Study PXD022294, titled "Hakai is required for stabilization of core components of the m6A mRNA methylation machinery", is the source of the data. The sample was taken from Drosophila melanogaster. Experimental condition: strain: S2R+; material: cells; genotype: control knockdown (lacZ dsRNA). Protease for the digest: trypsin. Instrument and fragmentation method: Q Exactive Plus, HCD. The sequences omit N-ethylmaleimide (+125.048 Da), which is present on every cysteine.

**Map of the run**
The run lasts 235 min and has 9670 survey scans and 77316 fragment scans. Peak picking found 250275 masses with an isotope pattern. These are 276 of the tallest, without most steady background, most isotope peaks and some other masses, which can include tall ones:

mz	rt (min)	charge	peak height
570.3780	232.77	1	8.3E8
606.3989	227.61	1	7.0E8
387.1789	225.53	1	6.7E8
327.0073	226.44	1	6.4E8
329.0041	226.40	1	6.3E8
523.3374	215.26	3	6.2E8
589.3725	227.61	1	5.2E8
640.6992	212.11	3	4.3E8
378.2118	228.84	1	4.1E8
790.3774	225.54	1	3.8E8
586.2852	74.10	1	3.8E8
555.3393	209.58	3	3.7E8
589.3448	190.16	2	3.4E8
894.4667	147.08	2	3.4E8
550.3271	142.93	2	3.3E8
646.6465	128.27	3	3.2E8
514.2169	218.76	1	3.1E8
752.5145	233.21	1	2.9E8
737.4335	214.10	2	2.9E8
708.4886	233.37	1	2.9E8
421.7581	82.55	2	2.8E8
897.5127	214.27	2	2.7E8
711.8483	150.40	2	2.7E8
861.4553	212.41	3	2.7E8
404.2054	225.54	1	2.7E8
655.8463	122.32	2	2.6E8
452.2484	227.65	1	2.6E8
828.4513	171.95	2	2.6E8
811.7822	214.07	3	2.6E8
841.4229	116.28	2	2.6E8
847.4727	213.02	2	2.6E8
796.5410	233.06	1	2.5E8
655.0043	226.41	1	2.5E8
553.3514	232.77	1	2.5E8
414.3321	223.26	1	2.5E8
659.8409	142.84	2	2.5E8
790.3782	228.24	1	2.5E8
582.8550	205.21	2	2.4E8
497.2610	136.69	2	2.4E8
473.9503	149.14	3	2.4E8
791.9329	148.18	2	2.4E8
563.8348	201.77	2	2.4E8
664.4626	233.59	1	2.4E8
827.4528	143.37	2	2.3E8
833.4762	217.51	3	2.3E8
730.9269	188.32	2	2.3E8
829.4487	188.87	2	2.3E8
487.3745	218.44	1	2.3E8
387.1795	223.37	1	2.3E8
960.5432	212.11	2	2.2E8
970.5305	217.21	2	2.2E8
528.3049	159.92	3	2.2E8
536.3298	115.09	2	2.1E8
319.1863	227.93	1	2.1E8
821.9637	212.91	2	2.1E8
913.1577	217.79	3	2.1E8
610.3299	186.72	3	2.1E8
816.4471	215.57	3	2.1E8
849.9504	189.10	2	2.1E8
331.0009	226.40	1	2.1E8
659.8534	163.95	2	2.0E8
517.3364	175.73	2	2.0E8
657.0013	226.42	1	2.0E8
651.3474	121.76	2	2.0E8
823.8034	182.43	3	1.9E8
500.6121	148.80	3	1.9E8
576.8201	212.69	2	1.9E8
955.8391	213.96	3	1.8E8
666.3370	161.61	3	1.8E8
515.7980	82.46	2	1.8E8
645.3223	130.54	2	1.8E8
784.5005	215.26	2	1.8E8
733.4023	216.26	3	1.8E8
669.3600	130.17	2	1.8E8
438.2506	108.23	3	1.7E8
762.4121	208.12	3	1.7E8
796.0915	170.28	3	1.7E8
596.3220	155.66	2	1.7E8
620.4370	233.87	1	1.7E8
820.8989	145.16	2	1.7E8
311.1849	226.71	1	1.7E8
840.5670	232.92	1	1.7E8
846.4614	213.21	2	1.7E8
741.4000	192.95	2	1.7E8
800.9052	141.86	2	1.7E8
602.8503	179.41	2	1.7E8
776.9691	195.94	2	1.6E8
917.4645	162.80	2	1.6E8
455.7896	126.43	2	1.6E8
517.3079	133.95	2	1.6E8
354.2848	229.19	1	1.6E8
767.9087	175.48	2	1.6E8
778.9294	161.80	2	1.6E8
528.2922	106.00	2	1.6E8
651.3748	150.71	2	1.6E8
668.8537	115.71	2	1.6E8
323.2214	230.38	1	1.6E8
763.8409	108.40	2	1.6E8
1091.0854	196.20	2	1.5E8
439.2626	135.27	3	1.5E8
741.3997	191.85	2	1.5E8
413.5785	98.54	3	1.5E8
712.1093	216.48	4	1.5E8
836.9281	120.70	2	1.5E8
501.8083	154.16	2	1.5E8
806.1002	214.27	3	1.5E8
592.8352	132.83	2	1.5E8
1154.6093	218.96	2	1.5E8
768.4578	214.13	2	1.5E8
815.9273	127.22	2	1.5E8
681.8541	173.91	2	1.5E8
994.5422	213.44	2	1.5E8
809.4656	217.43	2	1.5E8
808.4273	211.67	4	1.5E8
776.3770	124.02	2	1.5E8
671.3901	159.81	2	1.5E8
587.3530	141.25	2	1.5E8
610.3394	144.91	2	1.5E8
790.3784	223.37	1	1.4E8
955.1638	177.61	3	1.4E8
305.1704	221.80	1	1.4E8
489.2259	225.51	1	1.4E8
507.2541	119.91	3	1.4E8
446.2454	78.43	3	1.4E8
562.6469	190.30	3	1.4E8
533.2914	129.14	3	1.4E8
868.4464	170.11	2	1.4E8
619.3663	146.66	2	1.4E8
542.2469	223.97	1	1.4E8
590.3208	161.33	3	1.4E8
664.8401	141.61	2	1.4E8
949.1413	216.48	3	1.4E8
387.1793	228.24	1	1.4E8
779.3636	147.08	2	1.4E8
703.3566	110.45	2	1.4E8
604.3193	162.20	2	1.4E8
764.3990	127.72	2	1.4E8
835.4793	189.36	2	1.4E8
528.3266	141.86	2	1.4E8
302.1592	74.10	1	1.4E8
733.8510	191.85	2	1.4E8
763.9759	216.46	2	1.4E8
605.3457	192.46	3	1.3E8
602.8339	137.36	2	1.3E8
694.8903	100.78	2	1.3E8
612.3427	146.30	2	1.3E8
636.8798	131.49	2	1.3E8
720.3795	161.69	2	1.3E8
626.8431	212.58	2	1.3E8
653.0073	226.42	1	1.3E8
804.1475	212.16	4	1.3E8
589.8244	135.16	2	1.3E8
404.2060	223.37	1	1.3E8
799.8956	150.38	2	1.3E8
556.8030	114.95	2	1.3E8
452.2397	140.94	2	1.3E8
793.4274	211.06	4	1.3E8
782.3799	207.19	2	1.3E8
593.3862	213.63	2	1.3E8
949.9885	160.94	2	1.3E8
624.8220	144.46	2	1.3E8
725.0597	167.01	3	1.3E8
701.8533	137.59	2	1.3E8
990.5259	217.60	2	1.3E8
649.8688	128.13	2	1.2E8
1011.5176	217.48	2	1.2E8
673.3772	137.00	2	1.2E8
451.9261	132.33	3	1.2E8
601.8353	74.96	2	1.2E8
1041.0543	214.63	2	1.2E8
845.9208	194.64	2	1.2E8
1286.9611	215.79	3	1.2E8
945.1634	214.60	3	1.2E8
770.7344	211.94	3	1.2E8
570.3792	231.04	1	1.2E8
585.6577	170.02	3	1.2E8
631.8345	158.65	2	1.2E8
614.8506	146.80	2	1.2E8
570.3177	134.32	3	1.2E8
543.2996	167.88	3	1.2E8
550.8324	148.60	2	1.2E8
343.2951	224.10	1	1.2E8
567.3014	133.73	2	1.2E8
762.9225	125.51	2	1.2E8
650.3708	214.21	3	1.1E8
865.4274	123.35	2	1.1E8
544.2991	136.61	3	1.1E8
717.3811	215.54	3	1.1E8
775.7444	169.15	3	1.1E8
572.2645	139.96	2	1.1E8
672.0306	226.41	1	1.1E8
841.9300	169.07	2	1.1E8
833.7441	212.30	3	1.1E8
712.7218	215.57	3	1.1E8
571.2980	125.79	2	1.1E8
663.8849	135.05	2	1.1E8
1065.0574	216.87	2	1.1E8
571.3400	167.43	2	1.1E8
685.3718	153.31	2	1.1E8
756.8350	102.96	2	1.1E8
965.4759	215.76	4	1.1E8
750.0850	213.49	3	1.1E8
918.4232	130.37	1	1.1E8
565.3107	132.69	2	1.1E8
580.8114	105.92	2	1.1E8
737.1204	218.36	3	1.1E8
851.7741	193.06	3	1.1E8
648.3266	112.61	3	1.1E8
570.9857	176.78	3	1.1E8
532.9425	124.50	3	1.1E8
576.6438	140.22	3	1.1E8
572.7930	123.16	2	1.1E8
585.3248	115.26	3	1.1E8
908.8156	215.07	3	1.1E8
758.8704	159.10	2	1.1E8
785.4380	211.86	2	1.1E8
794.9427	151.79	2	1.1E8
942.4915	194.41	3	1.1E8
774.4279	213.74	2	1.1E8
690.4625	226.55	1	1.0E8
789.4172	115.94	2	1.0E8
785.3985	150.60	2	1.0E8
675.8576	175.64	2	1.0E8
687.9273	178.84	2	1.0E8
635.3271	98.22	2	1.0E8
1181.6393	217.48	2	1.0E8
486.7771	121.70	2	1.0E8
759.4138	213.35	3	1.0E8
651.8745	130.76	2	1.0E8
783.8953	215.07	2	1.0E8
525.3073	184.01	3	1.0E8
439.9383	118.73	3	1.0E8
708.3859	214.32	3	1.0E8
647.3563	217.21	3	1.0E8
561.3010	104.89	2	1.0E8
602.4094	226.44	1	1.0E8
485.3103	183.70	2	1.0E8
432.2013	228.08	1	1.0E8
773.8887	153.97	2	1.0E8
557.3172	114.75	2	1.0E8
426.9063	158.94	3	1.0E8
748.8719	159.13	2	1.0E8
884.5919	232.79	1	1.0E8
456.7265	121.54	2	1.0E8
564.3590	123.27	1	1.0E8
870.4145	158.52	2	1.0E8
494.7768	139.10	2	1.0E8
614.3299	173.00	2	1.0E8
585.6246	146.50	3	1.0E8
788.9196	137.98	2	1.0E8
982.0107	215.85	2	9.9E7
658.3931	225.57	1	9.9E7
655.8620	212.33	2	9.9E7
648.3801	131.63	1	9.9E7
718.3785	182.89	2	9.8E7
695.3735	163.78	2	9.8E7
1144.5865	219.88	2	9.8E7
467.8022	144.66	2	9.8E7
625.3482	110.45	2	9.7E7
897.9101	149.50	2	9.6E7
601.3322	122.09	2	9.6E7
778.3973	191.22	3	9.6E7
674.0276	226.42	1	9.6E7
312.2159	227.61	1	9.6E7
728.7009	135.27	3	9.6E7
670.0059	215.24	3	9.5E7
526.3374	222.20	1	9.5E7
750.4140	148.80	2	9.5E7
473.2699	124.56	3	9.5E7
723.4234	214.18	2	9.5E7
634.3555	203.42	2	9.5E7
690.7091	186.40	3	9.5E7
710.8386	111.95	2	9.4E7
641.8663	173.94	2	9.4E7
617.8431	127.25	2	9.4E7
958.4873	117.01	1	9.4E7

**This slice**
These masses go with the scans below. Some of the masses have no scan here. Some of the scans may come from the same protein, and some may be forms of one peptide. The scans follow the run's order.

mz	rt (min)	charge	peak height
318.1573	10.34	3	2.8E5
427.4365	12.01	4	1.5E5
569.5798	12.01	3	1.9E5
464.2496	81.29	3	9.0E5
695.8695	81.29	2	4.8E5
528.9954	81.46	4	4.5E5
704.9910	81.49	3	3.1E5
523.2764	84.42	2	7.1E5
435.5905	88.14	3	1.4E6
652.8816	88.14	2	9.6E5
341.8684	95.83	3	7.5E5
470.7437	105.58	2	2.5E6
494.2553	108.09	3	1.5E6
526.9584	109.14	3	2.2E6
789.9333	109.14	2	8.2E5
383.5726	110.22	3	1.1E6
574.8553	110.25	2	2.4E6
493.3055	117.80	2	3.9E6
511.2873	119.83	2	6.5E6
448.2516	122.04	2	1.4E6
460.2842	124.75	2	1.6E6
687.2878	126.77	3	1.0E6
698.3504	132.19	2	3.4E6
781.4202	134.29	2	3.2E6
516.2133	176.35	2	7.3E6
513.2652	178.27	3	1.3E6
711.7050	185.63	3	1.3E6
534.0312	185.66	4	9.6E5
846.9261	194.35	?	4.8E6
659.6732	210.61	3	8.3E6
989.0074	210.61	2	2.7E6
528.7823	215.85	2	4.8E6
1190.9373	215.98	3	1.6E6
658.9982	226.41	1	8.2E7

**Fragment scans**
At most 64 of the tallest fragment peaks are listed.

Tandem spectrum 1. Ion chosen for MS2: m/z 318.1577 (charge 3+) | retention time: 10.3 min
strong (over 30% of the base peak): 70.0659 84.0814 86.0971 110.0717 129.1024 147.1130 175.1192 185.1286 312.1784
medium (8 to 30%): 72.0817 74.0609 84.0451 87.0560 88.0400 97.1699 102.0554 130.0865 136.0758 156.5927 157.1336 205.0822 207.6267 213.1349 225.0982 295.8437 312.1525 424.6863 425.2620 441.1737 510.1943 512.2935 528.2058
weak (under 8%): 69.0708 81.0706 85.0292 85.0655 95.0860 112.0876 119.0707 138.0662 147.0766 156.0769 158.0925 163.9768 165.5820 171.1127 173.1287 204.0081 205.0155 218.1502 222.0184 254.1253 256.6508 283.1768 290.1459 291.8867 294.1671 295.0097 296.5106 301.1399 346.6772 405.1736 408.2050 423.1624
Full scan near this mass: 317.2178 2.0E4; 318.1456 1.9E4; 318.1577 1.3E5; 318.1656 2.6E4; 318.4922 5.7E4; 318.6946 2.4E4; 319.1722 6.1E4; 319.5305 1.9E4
Proposed peptides:
#1 HSSESLHR (very strong)
Fragment matches: 175.12: y1, 312.18: y2, 156.59: y2++, 425.26: y3, 213.13: y3++, 512.29: y4, 256.65: y4++, 408.21: y7++, 225.10: b2, 441.17: b4, 528.21: b5, 158.09: y1-NH3, 294.17: y2-H2O, 423.16: b4-H2O, 510.19: b5-H2O, 312.15: p-H2O+++, 84.05: immonium E-H2O, 86.10: immonium L/I, 102.06: immonium E, 110.07: immonium H, 112.09: immonium R-NH3

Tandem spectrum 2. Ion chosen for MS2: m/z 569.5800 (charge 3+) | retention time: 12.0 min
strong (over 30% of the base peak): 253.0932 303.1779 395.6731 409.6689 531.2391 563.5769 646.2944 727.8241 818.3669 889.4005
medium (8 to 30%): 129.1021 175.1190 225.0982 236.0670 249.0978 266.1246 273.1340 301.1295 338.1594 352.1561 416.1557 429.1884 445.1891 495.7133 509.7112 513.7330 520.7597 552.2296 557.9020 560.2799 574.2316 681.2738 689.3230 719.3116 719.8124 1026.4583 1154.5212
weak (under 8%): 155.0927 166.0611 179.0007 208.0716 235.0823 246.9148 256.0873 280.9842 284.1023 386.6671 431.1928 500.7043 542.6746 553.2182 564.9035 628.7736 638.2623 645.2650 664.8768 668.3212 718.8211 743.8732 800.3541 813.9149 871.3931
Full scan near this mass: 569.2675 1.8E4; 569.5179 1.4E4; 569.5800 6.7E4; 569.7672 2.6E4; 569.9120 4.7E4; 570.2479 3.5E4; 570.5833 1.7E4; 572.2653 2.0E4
Proposed peptides:
#1 DHYHQHAEEQEQR (very strong)
Fragment matches: 175.12: y1, 303.18: y2, 560.28: y4, 689.32: y5, 818.37: y6, 889.40: y7, 1026.46: y8, 513.73: y8++, 1154.52: y9, 646.29: y10++, 727.82: y11++, 531.24: y12+++, 253.09: b2, 416.16: b3, 553.22: b4, 681.27: b5, 409.67: b6++, 445.19: b7++, 509.71: b8++, 574.23: b9++, 638.26: b10++, 800.35: y6-H2O, 871.39: y7-H2O, 718.82: y11-H2O++, 719.31: y11-NH3++, 235.08: b2-H2O, 500.70: b8-H2O++, 225.10: a2, 563.58: p-H2O+++, 266.12: int. HQ, 273.13: int. HY-CO, 301.13: int. HY, 429.19: int. YHQ, 719.81: y11-NH3++ isotope

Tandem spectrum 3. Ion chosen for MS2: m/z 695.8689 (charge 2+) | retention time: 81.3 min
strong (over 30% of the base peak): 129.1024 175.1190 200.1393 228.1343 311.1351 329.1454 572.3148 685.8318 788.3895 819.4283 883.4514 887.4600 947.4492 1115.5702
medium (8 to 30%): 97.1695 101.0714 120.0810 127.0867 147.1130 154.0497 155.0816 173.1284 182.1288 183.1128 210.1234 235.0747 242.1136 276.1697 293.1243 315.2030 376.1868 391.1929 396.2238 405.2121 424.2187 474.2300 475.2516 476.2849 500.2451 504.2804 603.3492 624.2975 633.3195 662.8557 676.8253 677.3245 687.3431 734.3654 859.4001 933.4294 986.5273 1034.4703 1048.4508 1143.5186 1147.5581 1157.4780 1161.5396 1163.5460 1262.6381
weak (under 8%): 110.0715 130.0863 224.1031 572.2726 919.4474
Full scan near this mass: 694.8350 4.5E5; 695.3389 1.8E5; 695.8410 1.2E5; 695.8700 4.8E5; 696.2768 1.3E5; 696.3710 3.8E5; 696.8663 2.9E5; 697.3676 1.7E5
Proposed peptides:
#1 KFEVVTDPTAQR (very strong)
Fragment matches: 175.12: y1, 572.31: y5, 687.34: y6, 788.39: y7, 887.46: y8, 986.53: y9, 1115.57: y10, 1262.64: y11, 276.17: b2, 405.21: b3, 504.28: b4, 603.35: b5, 819.43: b7, 476.28: a4, 376.19: int. FEV, 475.25: int. FEVV, 101.07: immonium Q, 120.08: immonium F

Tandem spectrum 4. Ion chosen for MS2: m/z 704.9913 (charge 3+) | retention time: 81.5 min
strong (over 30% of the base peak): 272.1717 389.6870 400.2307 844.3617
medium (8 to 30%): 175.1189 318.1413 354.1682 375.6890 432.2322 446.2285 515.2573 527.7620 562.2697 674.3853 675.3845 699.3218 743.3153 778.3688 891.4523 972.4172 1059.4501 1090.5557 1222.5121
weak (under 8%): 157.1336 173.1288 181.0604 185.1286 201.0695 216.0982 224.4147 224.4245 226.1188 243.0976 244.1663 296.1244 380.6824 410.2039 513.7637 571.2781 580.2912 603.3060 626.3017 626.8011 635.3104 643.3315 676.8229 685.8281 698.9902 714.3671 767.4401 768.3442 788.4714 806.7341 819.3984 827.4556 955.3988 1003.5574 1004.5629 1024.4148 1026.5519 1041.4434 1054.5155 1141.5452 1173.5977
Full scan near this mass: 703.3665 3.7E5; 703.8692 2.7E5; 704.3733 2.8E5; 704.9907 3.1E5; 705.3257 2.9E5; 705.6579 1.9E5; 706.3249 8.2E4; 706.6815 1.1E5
Proposed peptides:
#1 LATHM(ox)HAIYSQTCDPAGR (very strong)
Fragment matches: 175.12: y1, 400.23: y4, 515.26: y5, 743.32: y6, 844.36: y7, 972.42: y8, 1059.45: y9, 1222.51: y10, 185.13: b2, 354.17: b6++, 778.37: b7, 389.69: b7++, 891.45: b8, 446.23: b8++, 1054.52: b9, 527.76: b9++, 1141.55: b10, 571.28: b10++, 635.31: b11++, 685.83: b12++, 955.40: y8-NH3, 1041.44: y9-H2O, 643.33: b6-CH4SO, 714.37: b7-CH4SO, 380.68: b7-H2O++, 827.46: b8-CH4SO, 562.27: b10-H2O++, 626.30: b11-H2O++, 676.82: b12-H2O++, 157.13: a2, 698.99: p-H2O+++, 699.32: p-NH3+++, 216.10: int. SQ, 226.12: int. PAG, 626.80: b11-H2O++ isotope

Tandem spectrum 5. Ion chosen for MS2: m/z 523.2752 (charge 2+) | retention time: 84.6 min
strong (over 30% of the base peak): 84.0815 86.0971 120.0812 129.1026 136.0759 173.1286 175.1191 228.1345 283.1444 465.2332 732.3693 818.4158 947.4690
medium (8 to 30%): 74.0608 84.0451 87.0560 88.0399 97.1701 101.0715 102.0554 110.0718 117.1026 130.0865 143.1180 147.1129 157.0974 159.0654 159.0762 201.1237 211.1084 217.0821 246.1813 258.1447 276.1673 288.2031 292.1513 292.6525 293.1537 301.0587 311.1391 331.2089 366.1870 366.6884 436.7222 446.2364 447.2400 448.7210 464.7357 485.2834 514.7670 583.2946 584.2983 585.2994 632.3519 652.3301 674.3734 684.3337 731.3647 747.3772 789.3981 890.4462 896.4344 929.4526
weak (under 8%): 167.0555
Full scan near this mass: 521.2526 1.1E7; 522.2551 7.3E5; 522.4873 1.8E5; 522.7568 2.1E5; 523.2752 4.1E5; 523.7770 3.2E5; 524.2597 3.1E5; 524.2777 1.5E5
Proposed peptides:
#1 VQADFPGGVR (very strong)
Fragment matches: 175.12: y1, 331.21: y3, 485.28: y5, 632.35: y6, 747.38: y7, 818.42: y8, 228.13: b2, 929.45: y9-NH3, 464.74: y9-H2O++, 211.11: b2-NH3, 514.77: p-NH3++, 84.05: immonium Q-NH3, 88.04: immonium D, 101.07: immonium Q, 120.08: immonium F

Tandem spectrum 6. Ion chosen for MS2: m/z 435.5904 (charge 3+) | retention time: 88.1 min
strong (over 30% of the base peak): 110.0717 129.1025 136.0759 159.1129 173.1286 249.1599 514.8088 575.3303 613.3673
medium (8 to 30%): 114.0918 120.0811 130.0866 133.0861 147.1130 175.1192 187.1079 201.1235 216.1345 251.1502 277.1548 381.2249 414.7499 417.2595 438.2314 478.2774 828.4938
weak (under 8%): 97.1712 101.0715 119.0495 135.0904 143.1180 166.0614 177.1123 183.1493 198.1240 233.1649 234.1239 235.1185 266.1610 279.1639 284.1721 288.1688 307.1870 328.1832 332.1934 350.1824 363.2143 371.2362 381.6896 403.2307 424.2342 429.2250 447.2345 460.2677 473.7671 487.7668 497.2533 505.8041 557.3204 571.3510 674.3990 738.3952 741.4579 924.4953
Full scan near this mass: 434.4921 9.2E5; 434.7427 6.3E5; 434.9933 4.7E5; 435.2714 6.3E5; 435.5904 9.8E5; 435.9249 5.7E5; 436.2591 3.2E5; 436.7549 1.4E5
Proposed peptides:
#1 YLSISKPLAGQK (very strong)
Fragment matches: 147.11: y1, 332.19: y3, 403.23: y4, 613.37: y6, 307.19: y6++, 741.46: y7, 371.24: y7++, 828.49: y8, 414.75: y8++, 514.81: y10++, 571.35: y11++, 277.15: b2, 129.10: y1-H2O, 130.09: y1-NH3, 505.80: y10-H2O++, 249.16: a2, 101.07: immonium Q, 136.08: immonium Y
Likely also present: SVLHM(ox)VIQHVPPPHK/4 at m/z 434.49, with 187.11: b2, 284.17: y2, 381.22: y3, 478.28: y4, 575.33: y5, 674.40: y6, 924.50: b8

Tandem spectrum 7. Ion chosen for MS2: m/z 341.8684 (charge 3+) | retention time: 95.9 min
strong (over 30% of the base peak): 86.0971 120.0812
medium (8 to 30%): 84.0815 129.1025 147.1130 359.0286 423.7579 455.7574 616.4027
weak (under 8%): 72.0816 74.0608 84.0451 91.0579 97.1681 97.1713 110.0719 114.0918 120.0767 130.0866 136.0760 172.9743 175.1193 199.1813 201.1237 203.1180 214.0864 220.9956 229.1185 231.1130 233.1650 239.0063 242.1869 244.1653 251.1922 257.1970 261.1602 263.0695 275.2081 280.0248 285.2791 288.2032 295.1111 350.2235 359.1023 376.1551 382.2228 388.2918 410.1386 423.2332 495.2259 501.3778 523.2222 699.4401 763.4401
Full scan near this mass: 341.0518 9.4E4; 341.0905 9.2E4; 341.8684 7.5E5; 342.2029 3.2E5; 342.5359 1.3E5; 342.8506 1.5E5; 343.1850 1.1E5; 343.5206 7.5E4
Proposed peptides:
#1 IFM(ox)DLIKK (very strong)
Fragment matches: 147.11: y1, 74.06: y1++, 275.21: y2, 388.29: y3, 501.38: y4, 251.19: y4++, 616.40: y5, 763.44: y6, 382.22: y6++, 455.76: y7++, 261.16: b2, 523.22: b4, 129.10: y1-H2O, 130.09: y1-NH3, 257.20: y2-H2O, 699.44: y6-CH4SO, 350.22: y6-CH4SO++, 423.76: y7-CH4SO++, 233.17: a2, 495.23: a4, 201.12: int. DL-CO, 229.12: int. DL, 242.19: int. IK, 263.07: int. M(ox)D, 295.11: int. FM(ox), 376.16: int. M(ox)DL, 410.14: int. FM(ox)D, 84.08: immonium K-NH3, 86.10: immonium L/I, 120.08: immonium F

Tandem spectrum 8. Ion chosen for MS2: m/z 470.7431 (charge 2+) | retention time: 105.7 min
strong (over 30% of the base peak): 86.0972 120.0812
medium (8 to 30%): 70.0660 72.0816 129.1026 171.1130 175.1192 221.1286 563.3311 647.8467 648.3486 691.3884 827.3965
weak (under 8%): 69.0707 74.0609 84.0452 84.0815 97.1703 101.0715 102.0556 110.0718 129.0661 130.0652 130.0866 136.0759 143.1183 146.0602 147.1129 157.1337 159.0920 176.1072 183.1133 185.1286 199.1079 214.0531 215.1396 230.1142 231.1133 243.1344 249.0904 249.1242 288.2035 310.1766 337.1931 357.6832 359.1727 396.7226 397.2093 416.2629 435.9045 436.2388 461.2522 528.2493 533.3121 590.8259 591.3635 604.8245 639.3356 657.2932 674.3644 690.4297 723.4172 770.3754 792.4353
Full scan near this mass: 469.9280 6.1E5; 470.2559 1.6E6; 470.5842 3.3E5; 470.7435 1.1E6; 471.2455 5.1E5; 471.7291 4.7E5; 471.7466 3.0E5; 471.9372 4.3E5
Proposed peptides:
#1 LGIEMSYK (very strong)
Fragment matches: 147.11: y1, 310.18: y2, 397.21: y3, 528.25: y4, 657.29: y5, 770.38: y6, 827.40: y7, 171.11: b2, 129.10: y1-H2O, 130.09: y1-NH3, 143.12: a2, 84.05: immonium E-H2O, 84.08: immonium K-NH3, 86.10: immonium L/I, 102.06: immonium E, 136.08: immonium Y

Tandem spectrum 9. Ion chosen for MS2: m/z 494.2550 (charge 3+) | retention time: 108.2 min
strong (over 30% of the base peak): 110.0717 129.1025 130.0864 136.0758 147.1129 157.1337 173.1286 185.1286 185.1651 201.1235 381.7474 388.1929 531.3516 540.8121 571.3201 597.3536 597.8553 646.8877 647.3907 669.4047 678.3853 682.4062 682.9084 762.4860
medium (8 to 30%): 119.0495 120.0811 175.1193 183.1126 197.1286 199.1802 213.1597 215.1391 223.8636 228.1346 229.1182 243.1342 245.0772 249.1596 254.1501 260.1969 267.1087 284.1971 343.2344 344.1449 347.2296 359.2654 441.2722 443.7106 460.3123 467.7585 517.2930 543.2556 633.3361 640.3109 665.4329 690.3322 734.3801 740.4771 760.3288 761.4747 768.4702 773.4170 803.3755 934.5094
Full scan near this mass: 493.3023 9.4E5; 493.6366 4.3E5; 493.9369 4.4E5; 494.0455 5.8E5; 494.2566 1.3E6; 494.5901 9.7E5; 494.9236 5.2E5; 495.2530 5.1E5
Proposed peptides:
#1 LYHEPYM(ox)ALSIK (very strong)
Fragment matches: 147.11: y1, 260.20: y2, 347.23: y3, 460.31: y4, 531.35: y5, 678.39: y6, 543.26: b4, 640.31: b5, 803.38: b6, 129.10: y1-H2O, 130.09: y1-NH3, 249.16: a2, 110.07: immonium H, 136.08: immonium Y

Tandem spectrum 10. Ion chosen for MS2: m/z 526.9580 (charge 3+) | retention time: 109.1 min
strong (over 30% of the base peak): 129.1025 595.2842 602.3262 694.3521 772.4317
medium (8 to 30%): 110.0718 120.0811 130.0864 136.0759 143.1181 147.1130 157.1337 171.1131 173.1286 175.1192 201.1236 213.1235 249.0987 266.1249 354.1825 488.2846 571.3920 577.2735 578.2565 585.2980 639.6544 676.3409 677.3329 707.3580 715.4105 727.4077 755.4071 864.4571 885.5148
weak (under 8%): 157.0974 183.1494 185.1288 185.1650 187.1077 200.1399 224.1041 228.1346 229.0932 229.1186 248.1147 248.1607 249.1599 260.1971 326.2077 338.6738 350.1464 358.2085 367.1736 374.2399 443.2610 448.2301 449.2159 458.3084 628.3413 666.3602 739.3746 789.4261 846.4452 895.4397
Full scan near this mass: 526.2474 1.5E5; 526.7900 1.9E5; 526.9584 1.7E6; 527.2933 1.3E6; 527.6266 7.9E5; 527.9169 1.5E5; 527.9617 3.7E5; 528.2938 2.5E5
Proposed peptides:
#1 QHTVEVLGLNNNLK (very strong)
Fragment matches: 147.11: y1, 260.20: y2, 374.24: y3, 488.28: y4, 602.33: y5, 715.41: y6, 358.21: y6++, 772.43: y7, 885.51: y8, 443.26: y8++, 266.12: b2, 367.17: b3, 595.28: b5, 694.35: b6, 864.46: b8, 129.10: y1-H2O, 130.09: y1-NH3, 585.30: y5-NH3, 755.41: y7-NH3, 248.11: b2-H2O, 249.10: b2-NH3, 350.15: b3-NH3, 448.23: b4-H2O, 449.22: b4-NH3, 577.27: b5-H2O, 578.26: b5-NH3, 676.34: b6-H2O, 338.67: b6-H2O++, 789.43: b7-H2O, 846.45: b8-H2O, 666.36: a6, 143.12: int. LG-CO, 171.11: int. LG, 173.13: int. TV-CO, 200.14: int. LN-CO, 201.12: int. TV, 228.13: int. LN, 229.09: int. NN, 229.12: int. VE, 110.07: immonium H

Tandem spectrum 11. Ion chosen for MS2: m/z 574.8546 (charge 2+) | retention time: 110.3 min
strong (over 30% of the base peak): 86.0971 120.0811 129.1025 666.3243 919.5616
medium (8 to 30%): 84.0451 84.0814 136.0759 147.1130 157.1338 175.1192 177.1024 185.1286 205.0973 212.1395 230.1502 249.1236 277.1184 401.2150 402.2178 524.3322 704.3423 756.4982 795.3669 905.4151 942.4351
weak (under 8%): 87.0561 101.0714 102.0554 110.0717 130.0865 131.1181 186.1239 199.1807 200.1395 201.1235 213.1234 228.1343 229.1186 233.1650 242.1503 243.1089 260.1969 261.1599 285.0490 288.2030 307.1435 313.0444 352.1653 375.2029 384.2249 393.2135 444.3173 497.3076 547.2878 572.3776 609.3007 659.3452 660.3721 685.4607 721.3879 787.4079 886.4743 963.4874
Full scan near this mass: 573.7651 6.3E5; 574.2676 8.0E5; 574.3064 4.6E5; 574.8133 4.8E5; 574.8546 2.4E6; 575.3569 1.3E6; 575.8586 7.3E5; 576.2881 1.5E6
Proposed peptides:
#1 TKYALQAIIK (very strong)
Fragment matches: 147.11: y1, 260.20: y2, 444.32: y4, 572.38: y5, 685.46: y6, 756.50: y7, 919.56: y8, 524.33: y9++, 230.15: b2, 393.21: b3, 129.10: y1-H2O, 130.09: y1-NH3, 212.14: b2-H2O, 213.12: b2-NH3, 375.20: b3-H2O, 384.22: int. ALQA, 84.05: immonium Q-NH3, 84.08: immonium K-NH3, 86.10: immonium L/I, 101.07: immonium Q, 136.08: immonium Y

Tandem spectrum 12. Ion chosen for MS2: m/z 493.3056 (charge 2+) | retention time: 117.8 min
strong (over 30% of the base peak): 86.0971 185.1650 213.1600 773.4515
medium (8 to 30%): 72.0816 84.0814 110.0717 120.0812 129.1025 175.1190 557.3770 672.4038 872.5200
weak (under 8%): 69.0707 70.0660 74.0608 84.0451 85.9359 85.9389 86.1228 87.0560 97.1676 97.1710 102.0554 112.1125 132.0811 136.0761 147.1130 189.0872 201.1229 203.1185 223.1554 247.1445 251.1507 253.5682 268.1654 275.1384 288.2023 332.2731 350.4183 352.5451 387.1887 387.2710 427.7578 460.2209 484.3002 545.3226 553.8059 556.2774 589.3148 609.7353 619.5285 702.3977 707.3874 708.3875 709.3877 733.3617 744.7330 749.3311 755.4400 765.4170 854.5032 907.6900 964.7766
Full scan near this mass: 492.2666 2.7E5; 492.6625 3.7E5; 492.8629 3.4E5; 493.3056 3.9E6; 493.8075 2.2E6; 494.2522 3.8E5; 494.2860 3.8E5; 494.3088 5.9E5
Proposed peptides:
#1 IVTDGLVLR (very strong)
Fragment matches: 175.12: y1, 288.20: y2, 387.27: y3, 557.38: y5, 672.40: y6, 773.45: y7, 872.52: y8, 213.16: b2, 755.44: y7-H2O, 854.50: y8-H2O, 427.76: y8-H2O++, 185.17: a2, 484.30: p-H2O++, 201.12: int. VT, 387.19: int. TDGL, 72.08: immonium V, 74.06: immonium T, 86.10: immonium L/I

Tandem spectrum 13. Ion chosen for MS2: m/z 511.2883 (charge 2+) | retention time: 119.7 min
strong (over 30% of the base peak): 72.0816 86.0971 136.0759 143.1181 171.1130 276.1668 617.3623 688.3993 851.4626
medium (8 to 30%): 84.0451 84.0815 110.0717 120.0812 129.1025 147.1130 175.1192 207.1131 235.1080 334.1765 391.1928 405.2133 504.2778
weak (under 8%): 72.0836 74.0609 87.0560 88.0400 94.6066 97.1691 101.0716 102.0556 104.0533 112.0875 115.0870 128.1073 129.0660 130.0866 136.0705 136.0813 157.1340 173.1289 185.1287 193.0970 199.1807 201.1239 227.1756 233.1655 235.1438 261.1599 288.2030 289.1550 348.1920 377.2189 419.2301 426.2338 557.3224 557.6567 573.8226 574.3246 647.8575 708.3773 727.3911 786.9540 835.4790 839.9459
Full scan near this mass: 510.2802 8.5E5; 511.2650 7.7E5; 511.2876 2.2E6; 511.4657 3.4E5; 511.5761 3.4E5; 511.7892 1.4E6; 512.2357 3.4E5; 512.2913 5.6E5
Proposed peptides:
#1 AVYALLDTR (very strong)
Fragment matches: 175.12: y1, 276.17: y2, 391.19: y3, 504.28: y4, 617.36: y5, 688.40: y6, 851.46: y7, 426.23: y7++, 171.11: b2, 334.18: b3, 405.21: b4, 143.12: a2, 377.22: a4, 157.13: int. AL-CO, 185.13: int. AL, 199.18: int. LL-CO, 207.11: int. YA-CO, 227.18: int. LL, 235.11: int. YA, 348.19: int. YAL, 72.08: immonium V, 74.06: immonium T, 86.10: immonium L/I, 88.04: immonium D, 112.09: immonium R-NH3, 136.08: immonium Y

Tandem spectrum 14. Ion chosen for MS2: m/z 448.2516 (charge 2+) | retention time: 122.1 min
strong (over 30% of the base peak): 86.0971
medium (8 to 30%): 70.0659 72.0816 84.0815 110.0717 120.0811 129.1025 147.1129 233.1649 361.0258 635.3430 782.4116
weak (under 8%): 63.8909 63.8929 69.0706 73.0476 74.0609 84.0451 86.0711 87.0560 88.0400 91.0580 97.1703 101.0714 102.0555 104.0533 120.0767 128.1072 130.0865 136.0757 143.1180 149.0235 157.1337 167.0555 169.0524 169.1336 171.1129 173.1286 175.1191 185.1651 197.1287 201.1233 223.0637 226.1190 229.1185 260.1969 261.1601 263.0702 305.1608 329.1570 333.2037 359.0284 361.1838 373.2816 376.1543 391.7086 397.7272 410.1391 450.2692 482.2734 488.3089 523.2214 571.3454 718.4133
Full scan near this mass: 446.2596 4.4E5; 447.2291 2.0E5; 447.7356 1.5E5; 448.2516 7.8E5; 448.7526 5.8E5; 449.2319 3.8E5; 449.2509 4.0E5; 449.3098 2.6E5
Relative to scan 7, this peptide measures about 128.09 Da lighter. Recurring here: scan 7's b2, b4 and y1. Shifted by that mass, divided by the ion's charge: scan 7's y3 to 260.20 (y2 here), y4 to 373.28 (y3 here), y5 to 488.31 (y4 here), y6 to 635.34 (y5 here), y7++ to 391.71 (y6++ here).
Proposed peptides:
#1 IFM(ox)DLIK (very strong)
Fragment matches: 147.11: y1, 260.20: y2, 373.28: y3, 488.31: y4, 635.34: y5, 782.41: y6, 391.71: y6++, 261.16: b2, 523.22: b4, 129.10: y1-H2O, 130.09: y1-NH3, 571.35: y5-CH4SO, 718.41: y6-CH4SO, 233.16: a2, 201.12: int. DL-CO, 229.12: int. DL, 263.07: int. M(ox)D, 376.15: int. M(ox)DL, 410.14: int. FM(ox)D, 84.08: immonium K-NH3, 86.10: immonium L/I, 88.04: immonium D, 104.05: immonium M, 120.08: immonium F

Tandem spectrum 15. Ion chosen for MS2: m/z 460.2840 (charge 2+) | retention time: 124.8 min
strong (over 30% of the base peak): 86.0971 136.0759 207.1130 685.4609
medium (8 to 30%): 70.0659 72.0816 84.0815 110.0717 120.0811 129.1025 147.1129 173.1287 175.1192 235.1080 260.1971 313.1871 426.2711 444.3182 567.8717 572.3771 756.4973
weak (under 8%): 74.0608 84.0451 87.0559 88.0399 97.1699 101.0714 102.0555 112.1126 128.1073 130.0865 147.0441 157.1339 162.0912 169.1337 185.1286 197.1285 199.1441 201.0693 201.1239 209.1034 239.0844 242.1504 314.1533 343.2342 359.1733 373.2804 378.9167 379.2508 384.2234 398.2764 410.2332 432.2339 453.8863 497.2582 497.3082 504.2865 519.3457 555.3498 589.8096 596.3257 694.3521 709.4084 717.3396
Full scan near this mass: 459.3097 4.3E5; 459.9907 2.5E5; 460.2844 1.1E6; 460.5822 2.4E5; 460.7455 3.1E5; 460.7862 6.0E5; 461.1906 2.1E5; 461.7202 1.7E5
Relative to scan 11, this peptide measures about 229.14 Da lighter. The peaks in common include that scan's y1, y2, y4, y5, y6 and y7.
Proposed peptides:
#1 YALQAIIK (very strong)
Fragment matches: 147.11: y1, 260.20: y2, 373.28: y3, 444.32: y4, 572.38: y5, 685.46: y6, 343.23: y6++, 756.50: y7, 235.11: b2, 129.10: y1-H2O, 130.09: y1-NH3, 555.35: y5-NH3, 207.11: a2, 157.13: int. AL-CO, 185.13: int. AL, 242.15: int. LQ, 313.19: int. ALQ, 384.22: int. ALQA, 426.27: int. LQAI, 84.05: immonium Q-NH3, 84.08: immonium K-NH3, 86.10: immonium L/I, 101.07: immonium Q, 136.08: immonium Y

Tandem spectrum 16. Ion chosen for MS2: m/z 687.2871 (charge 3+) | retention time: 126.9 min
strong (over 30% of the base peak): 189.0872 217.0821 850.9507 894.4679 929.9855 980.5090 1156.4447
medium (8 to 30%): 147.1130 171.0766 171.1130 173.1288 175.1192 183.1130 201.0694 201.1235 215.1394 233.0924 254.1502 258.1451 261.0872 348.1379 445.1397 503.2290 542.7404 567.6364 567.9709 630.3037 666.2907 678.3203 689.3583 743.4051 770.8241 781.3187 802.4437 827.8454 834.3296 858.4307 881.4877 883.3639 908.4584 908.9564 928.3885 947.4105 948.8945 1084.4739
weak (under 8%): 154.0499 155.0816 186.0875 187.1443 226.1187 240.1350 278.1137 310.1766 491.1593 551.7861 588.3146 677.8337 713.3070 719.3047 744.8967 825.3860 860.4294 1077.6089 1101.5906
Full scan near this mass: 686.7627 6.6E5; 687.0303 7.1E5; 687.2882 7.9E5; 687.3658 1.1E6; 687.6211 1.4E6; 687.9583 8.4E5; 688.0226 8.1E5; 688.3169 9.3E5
Proposed peptides:
#1 YNQNDCIHLDCSQEK (very strong)
Fragment matches: 147.11: y1, 719.30: y5, 834.33: y6, 947.41: y7, 1084.47: y8, 542.74: y8++, 713.31: y10++, 770.82: y11++, 827.85: y12++, 948.89: y14++, 278.11: b2, 258.15: y2-H2O, 883.36: y13-NH3++, 261.09: b2-NH3

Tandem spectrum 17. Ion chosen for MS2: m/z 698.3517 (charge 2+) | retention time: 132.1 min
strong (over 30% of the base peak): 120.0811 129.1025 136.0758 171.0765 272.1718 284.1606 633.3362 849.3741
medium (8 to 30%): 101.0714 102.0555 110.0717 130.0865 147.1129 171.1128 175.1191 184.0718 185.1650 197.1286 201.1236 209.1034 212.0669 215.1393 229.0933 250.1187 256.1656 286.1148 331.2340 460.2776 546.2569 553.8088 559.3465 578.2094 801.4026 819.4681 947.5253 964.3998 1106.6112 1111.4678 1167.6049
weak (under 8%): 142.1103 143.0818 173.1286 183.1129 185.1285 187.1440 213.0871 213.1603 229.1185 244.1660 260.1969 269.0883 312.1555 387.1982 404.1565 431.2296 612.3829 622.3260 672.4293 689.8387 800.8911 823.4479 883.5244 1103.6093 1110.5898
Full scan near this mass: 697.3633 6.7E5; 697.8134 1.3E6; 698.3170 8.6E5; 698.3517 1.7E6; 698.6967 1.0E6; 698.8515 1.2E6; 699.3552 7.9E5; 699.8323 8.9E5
Proposed peptides:
#1 NNGYQM(ox)IVEAIK (very strong)
Fragment matches: 147.11: y1, 260.20: y2, 331.23: y3, 460.28: y4, 559.35: y5, 672.43: y6, 819.47: y7, 947.53: y8, 1110.59: y9, 1167.60: y10, 229.09: b2, 286.11: b3, 129.10: y1-H2O, 130.09: y1-NH3, 883.52: y8-CH4SO, 1103.61: y10-CH4SO, 212.07: b2-NH3, 269.09: b3-NH3, 689.84: p-NH3++, 101.07: immonium Q, 102.06: immonium E, 136.08: immonium Y

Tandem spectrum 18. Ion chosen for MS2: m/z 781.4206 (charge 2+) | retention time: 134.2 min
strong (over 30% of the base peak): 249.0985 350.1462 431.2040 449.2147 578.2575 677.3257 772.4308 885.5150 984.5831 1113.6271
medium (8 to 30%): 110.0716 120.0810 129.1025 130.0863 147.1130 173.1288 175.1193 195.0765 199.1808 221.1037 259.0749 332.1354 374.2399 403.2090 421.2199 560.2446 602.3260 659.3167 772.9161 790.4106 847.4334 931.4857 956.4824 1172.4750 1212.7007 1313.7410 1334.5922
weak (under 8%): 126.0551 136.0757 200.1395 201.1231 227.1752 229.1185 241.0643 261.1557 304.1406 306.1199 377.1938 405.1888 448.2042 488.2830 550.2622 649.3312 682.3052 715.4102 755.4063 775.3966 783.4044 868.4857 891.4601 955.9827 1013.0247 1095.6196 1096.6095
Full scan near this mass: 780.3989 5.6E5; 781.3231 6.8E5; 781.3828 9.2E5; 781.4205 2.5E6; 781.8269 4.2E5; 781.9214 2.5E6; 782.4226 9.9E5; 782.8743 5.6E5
Relative to scan 10, the neutral mass is about 17.03 Da lighter. Shared peaks include that scan's y1, y3, y4, y5, y6, y7 and y8. Shifted by that mass: that scan's b2 to 249.10, b3 to 350.15, b5 to 578.26, b6 to 677.33, b8 to 847.43.
Proposed peptides:
#1 (pyro)-QHTVEVLGLNNNLK (very strong)
Fragment matches: 147.11: y1, 374.24: y3, 488.28: y4, 602.33: y5, 715.41: y6, 772.43: y7, 885.52: y8, 984.58: y9, 1113.63: y10, 1212.70: y11, 1313.74: y12, 249.10: b2, 350.15: b3, 449.21: b4, 578.26: b5, 677.33: b6, 790.41: b7, 847.43: b8, 129.10: y1-H2O, 130.09: y1-NH3, 755.41: y7-NH3, 868.49: y8-NH3, 1095.62: y10-H2O, 1096.61: y10-NH3, 332.14: b3-H2O, 431.20: b4-H2O, 560.24: b5-H2O, 659.32: b6-H2O, 221.10: a2, 421.22: a4, 550.26: a5, 649.33: a6, 173.13: int. TV-CO, 201.12: int. TV, 229.12: int. VE, 110.07: immonium H

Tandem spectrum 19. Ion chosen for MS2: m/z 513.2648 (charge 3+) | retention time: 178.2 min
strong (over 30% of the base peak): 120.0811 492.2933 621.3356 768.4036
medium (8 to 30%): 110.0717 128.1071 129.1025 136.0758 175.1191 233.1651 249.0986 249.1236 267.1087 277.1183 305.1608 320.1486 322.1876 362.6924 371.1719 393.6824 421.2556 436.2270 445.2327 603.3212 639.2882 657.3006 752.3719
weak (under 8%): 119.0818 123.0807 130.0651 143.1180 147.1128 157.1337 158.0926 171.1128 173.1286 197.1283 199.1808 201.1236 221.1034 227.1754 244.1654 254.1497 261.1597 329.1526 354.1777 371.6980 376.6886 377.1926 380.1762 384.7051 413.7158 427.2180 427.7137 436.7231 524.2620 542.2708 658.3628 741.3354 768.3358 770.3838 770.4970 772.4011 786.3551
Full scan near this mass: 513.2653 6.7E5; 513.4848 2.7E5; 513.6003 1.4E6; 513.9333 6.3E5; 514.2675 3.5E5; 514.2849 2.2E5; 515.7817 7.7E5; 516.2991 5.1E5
Proposed peptides:
#1 EHKFDIFEAVFR (very strong)
Fragment matches: 175.12: y1, 322.19: y2, 421.26: y3, 492.29: y4, 621.34: y5, 768.40: y6, 384.71: y6++, 267.11: b2, 542.27: b4, 657.30: b5, 329.15: b5++, 770.38: b6, 158.09: y1-NH3, 305.16: y2-NH3, 603.32: y5-H2O, 249.10: b2-H2O, 377.19: b3-H2O, 524.26: b4-H2O, 639.29: b5-H2O, 320.15: b5-H2O++, 752.37: b6-H2O, 376.69: b6-H2O++, 143.12: int. AV-CO, 171.11: int. AV, 233.17: int. IF-CO, 249.12: int. FE-CO, 261.16: int. IF, 277.12: int. FE, 110.07: immonium H, 120.08: immonium F

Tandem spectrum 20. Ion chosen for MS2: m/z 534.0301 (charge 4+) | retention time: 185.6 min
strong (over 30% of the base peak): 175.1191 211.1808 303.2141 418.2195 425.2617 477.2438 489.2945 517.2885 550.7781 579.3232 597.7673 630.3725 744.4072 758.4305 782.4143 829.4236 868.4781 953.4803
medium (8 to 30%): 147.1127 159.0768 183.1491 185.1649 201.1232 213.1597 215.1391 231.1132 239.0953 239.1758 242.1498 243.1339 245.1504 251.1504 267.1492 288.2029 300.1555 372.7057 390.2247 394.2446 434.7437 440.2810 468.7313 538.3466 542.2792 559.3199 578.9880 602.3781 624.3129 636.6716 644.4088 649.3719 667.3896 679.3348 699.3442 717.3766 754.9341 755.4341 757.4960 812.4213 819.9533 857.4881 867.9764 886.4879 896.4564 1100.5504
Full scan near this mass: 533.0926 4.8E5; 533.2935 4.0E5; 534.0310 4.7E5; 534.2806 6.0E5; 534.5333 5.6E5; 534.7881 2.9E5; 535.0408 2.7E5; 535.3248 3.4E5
Proposed peptides:
#1 RNFVLQQFFGNDELHLR (very strong)
Fragment matches: 175.12: y1, 288.20: y2, 425.26: y3, 538.35: y4, 667.39: y5, 782.41: y6, 896.46: y7, 953.48: y8, 477.24: y8++, 1100.55: y9, 550.78: y9++, 624.31: y10++, 418.22: b3, 517.29: b4, 630.37: b5, 758.43: b6, 886.49: b7, 649.37: y5-H2O, 468.73: y8-NH3++, 679.33: y11-H2O++, 868.48: b7-H2O, 434.74: b7-H2O++, 390.22: a3, 489.29: a4, 602.38: a5, 185.16: int. VL-CO, 213.16: int. VL, 215.14: int. EL-CO, 242.15: int. LQ, 243.13: int. EL, 251.15: int. LH

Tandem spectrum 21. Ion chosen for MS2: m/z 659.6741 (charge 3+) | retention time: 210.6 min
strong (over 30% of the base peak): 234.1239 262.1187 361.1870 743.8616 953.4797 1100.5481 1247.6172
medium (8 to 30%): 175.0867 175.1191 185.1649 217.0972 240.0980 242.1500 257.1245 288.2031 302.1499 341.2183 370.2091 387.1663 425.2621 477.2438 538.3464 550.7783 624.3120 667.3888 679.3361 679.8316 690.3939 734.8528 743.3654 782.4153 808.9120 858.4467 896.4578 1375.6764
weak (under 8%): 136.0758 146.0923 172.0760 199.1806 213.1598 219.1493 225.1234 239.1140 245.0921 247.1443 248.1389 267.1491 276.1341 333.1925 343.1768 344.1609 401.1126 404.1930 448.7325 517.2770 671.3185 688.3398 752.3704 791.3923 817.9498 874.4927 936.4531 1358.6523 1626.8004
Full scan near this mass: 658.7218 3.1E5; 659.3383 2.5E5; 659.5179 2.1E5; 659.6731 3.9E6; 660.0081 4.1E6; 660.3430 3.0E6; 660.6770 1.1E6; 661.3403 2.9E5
Against scan 20, the neutral mass is about 156.09 Da lighter. The peaks in common include that scan's y5, y6, y7, y8, y8++, y9, y9++ and y10++.
Proposed peptides:
#1 NFVLQQFFGNDELHLR (strong)
Fragment matches: 175.12: y1, 288.20: y2, 425.26: y3, 538.35: y4, 667.39: y5, 782.42: y6, 896.46: y7, 448.73: y7++, 953.48: y8, 477.24: y8++, 1100.55: y9, 550.78: y9++, 1247.62: y10, 624.31: y10++, 1375.68: y11, 688.34: y11++, 752.37: y12++, 808.91: y13++, 858.45: y14++, 262.12: b2, 361.19: b3, 936.45: y8-NH3, 1358.65: y11-NH3, 679.34: y11-H2O++, 679.83: y11-NH3++, 743.37: y12-H2O++, 743.86: y12-NH3++, 245.09: b2-NH3, 343.18: b3-H2O, 344.16: b3-NH3, 234.12: a2, 333.19: a3, 185.16: int. VL-CO, 213.16: int. VL, 219.15: int. FV-CO, 242.15: int. LQ, 247.14: int. FV, 248.14: int. QF-CO, 257.12: int. QQ, 276.13: int. QF, 341.22: int. VLQ, 370.21: int. LQQ, 404.19: int. QQF, 517.28: int. LQQF

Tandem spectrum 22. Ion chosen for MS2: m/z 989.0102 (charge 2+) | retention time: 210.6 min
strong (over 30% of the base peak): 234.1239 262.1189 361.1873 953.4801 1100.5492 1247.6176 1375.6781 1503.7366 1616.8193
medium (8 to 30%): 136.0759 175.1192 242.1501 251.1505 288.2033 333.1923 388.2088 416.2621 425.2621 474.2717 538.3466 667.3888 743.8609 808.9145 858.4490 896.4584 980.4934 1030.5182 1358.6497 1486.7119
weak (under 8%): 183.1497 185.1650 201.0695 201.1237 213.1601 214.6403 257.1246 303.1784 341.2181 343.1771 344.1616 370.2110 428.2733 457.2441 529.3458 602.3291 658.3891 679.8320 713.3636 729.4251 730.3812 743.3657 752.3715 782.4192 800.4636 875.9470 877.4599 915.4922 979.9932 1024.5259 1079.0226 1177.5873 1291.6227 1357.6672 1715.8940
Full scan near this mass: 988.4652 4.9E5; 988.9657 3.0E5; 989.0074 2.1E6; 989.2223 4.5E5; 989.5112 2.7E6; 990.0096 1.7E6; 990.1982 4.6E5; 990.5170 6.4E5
The same neutral mass as scan 21, in a different charge state and at about the same time. The peaks in common include that scan's y7, y8, y9, y10, y11, y12++, y13++ and y14++.
Proposed peptides:
#1 NFVLQQFFGNDELHLR (strong)
Fragment matches: 175.12: y1, 288.20: y2, 425.26: y3, 538.35: y4, 667.39: y5, 782.42: y6, 896.46: y7, 953.48: y8, 1100.55: y9, 1247.62: y10, 1375.68: y11, 1503.74: y12, 752.37: y12++, 1616.82: y13, 808.91: y13++, 1715.89: y14, 858.45: y14++, 262.12: b2, 361.19: b3, 474.27: b4, 602.33: b5, 877.46: b7, 1024.53: b8, 1357.67: y11-H2O, 1358.65: y11-NH3, 679.83: y11-NH3++, 1486.71: y12-NH3, 743.37: y12-H2O++, 743.86: y12-NH3++, 343.18: b3-H2O, 344.16: b3-NH3, 457.24: b4-NH3, 713.36: b6-NH3, 1177.59: b10-H2O, 234.12: a2, 333.19: a3, 979.99: p-H2O++, 980.49: p-NH3++, 185.17: int. VL-CO, 213.16: int. VL, 242.15: int. LQ, 251.15: int. LH, 257.12: int. QQ, 341.22: int. VLQ, 370.21: int. LQQ

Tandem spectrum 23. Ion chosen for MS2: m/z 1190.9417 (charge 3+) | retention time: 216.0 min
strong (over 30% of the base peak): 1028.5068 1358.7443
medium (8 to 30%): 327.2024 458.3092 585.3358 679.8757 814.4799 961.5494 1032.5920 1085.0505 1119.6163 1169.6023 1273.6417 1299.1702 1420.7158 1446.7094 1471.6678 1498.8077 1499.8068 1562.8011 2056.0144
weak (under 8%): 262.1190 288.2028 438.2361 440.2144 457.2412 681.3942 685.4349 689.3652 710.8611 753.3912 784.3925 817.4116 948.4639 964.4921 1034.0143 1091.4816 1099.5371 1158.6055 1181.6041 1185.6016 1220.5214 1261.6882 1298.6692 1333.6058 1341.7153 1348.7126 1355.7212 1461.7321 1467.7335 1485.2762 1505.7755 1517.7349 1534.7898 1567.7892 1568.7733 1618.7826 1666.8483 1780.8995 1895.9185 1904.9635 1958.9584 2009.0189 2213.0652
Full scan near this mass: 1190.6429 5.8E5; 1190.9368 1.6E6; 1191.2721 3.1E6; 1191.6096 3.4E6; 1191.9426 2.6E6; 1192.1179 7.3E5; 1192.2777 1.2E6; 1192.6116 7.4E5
Proposed peptides:
#1 LGATNPSKFDLEFFVNDLGM(ox)PAASAFENLGLLR (very strong)
Fragment matches: 288.20: y2, 458.31: y4, 685.43: y6, 814.48: y7, 961.55: y8, 1032.59: y9, 1119.62: y10, 1261.69: y12, 1358.74: y13, 679.88: y13++, 1505.78: y14, 753.39: y14++, 1562.80: y15, 1904.96: y18, 457.24: b5, 1273.64: b12, 1420.72: b13, 710.86: b13++, 1567.79: b14, 784.39: b14++, 1666.85: b15, 1780.90: b16, 1895.92: b17, 948.46: b17++, 2009.02: b18, 2213.07: b20, 1341.72: y13-NH3, 1498.81: y15-CH4SO, 440.21: b5-NH3, 1169.60: p-CH4SO+++, 1499.81: y15-CH4SO isotope

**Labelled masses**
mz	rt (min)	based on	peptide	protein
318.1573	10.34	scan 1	HSSESLHR	vir
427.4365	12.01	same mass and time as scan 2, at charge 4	DHYHQHAEEQEQR	vir
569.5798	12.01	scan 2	DHYHQHAEEQEQR	vir
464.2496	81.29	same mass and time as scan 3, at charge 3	KFEVVTDPTAQR	vir
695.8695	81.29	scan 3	KFEVVTDPTAQR	vir
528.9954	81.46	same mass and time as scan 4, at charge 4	LATHM(ox)HAIYSQTCDPAGR	vir
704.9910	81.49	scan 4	LATHM(ox)HAIYSQTCDPAGR	vir
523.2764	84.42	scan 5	VQADFPGGVR	vir
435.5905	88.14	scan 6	YLSISKPLAGQK	vir
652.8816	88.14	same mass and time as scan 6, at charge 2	YLSISKPLAGQK	vir
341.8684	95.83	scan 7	IFM(ox)DLIKK	vir
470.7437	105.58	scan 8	LGIEMSYK	vir
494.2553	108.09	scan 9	LYHEPYM(ox)ALSIK	vir
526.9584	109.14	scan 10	QHTVEVLGLNNNLK	vir
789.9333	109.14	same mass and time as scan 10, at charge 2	QHTVEVLGLNNNLK	vir
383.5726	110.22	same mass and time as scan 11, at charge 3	TKYALQAIIK	vir
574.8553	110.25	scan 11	TKYALQAIIK	vir
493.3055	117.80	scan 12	IVTDGLVLR	vir
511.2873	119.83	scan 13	AVYALLDTR	vir
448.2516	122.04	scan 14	IFM(ox)DLIK	vir (or a close relative)
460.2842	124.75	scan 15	YALQAIIK	vir
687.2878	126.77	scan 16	YNQNDCIHLDCSQEK	vir
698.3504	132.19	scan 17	NNGYQM(ox)IVEAIK	vir
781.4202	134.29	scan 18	(pyro)-QHTVEVLGLNNNLK	vir
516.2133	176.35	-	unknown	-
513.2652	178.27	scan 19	EHKFDIFEAVFR	vir
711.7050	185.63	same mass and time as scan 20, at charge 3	RNFVLQQFFGNDELHLR	vir
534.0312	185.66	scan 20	RNFVLQQFFGNDELHLR	vir
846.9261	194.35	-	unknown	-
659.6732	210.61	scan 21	NFVLQQFFGNDELHLR	vir
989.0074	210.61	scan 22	NFVLQQFFGNDELHLR	vir
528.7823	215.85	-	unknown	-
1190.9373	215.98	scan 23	LGATNPSKFDLEFFVNDLGM(ox)PAASAFENLGLLR	vir
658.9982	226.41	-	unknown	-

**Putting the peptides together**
- Scans 1, 2, 3, 4, 5, 6, 7, 8, 9, 10, 11, 12, 13, 14, 15, 16, 17, 18, 19, 20, 21, 22 and 23: 21 peptides of Protein virilizer (vir, Q9W1R5). These scans cover residues 49-115, 200-212, 325-332, 474-490, 541-564, 570-578, 589-600, 607-616, 688-699, 852-859, 883-922 and 1040-1051 of its 1854 residues. 1 of the peptides could also come from a close relative.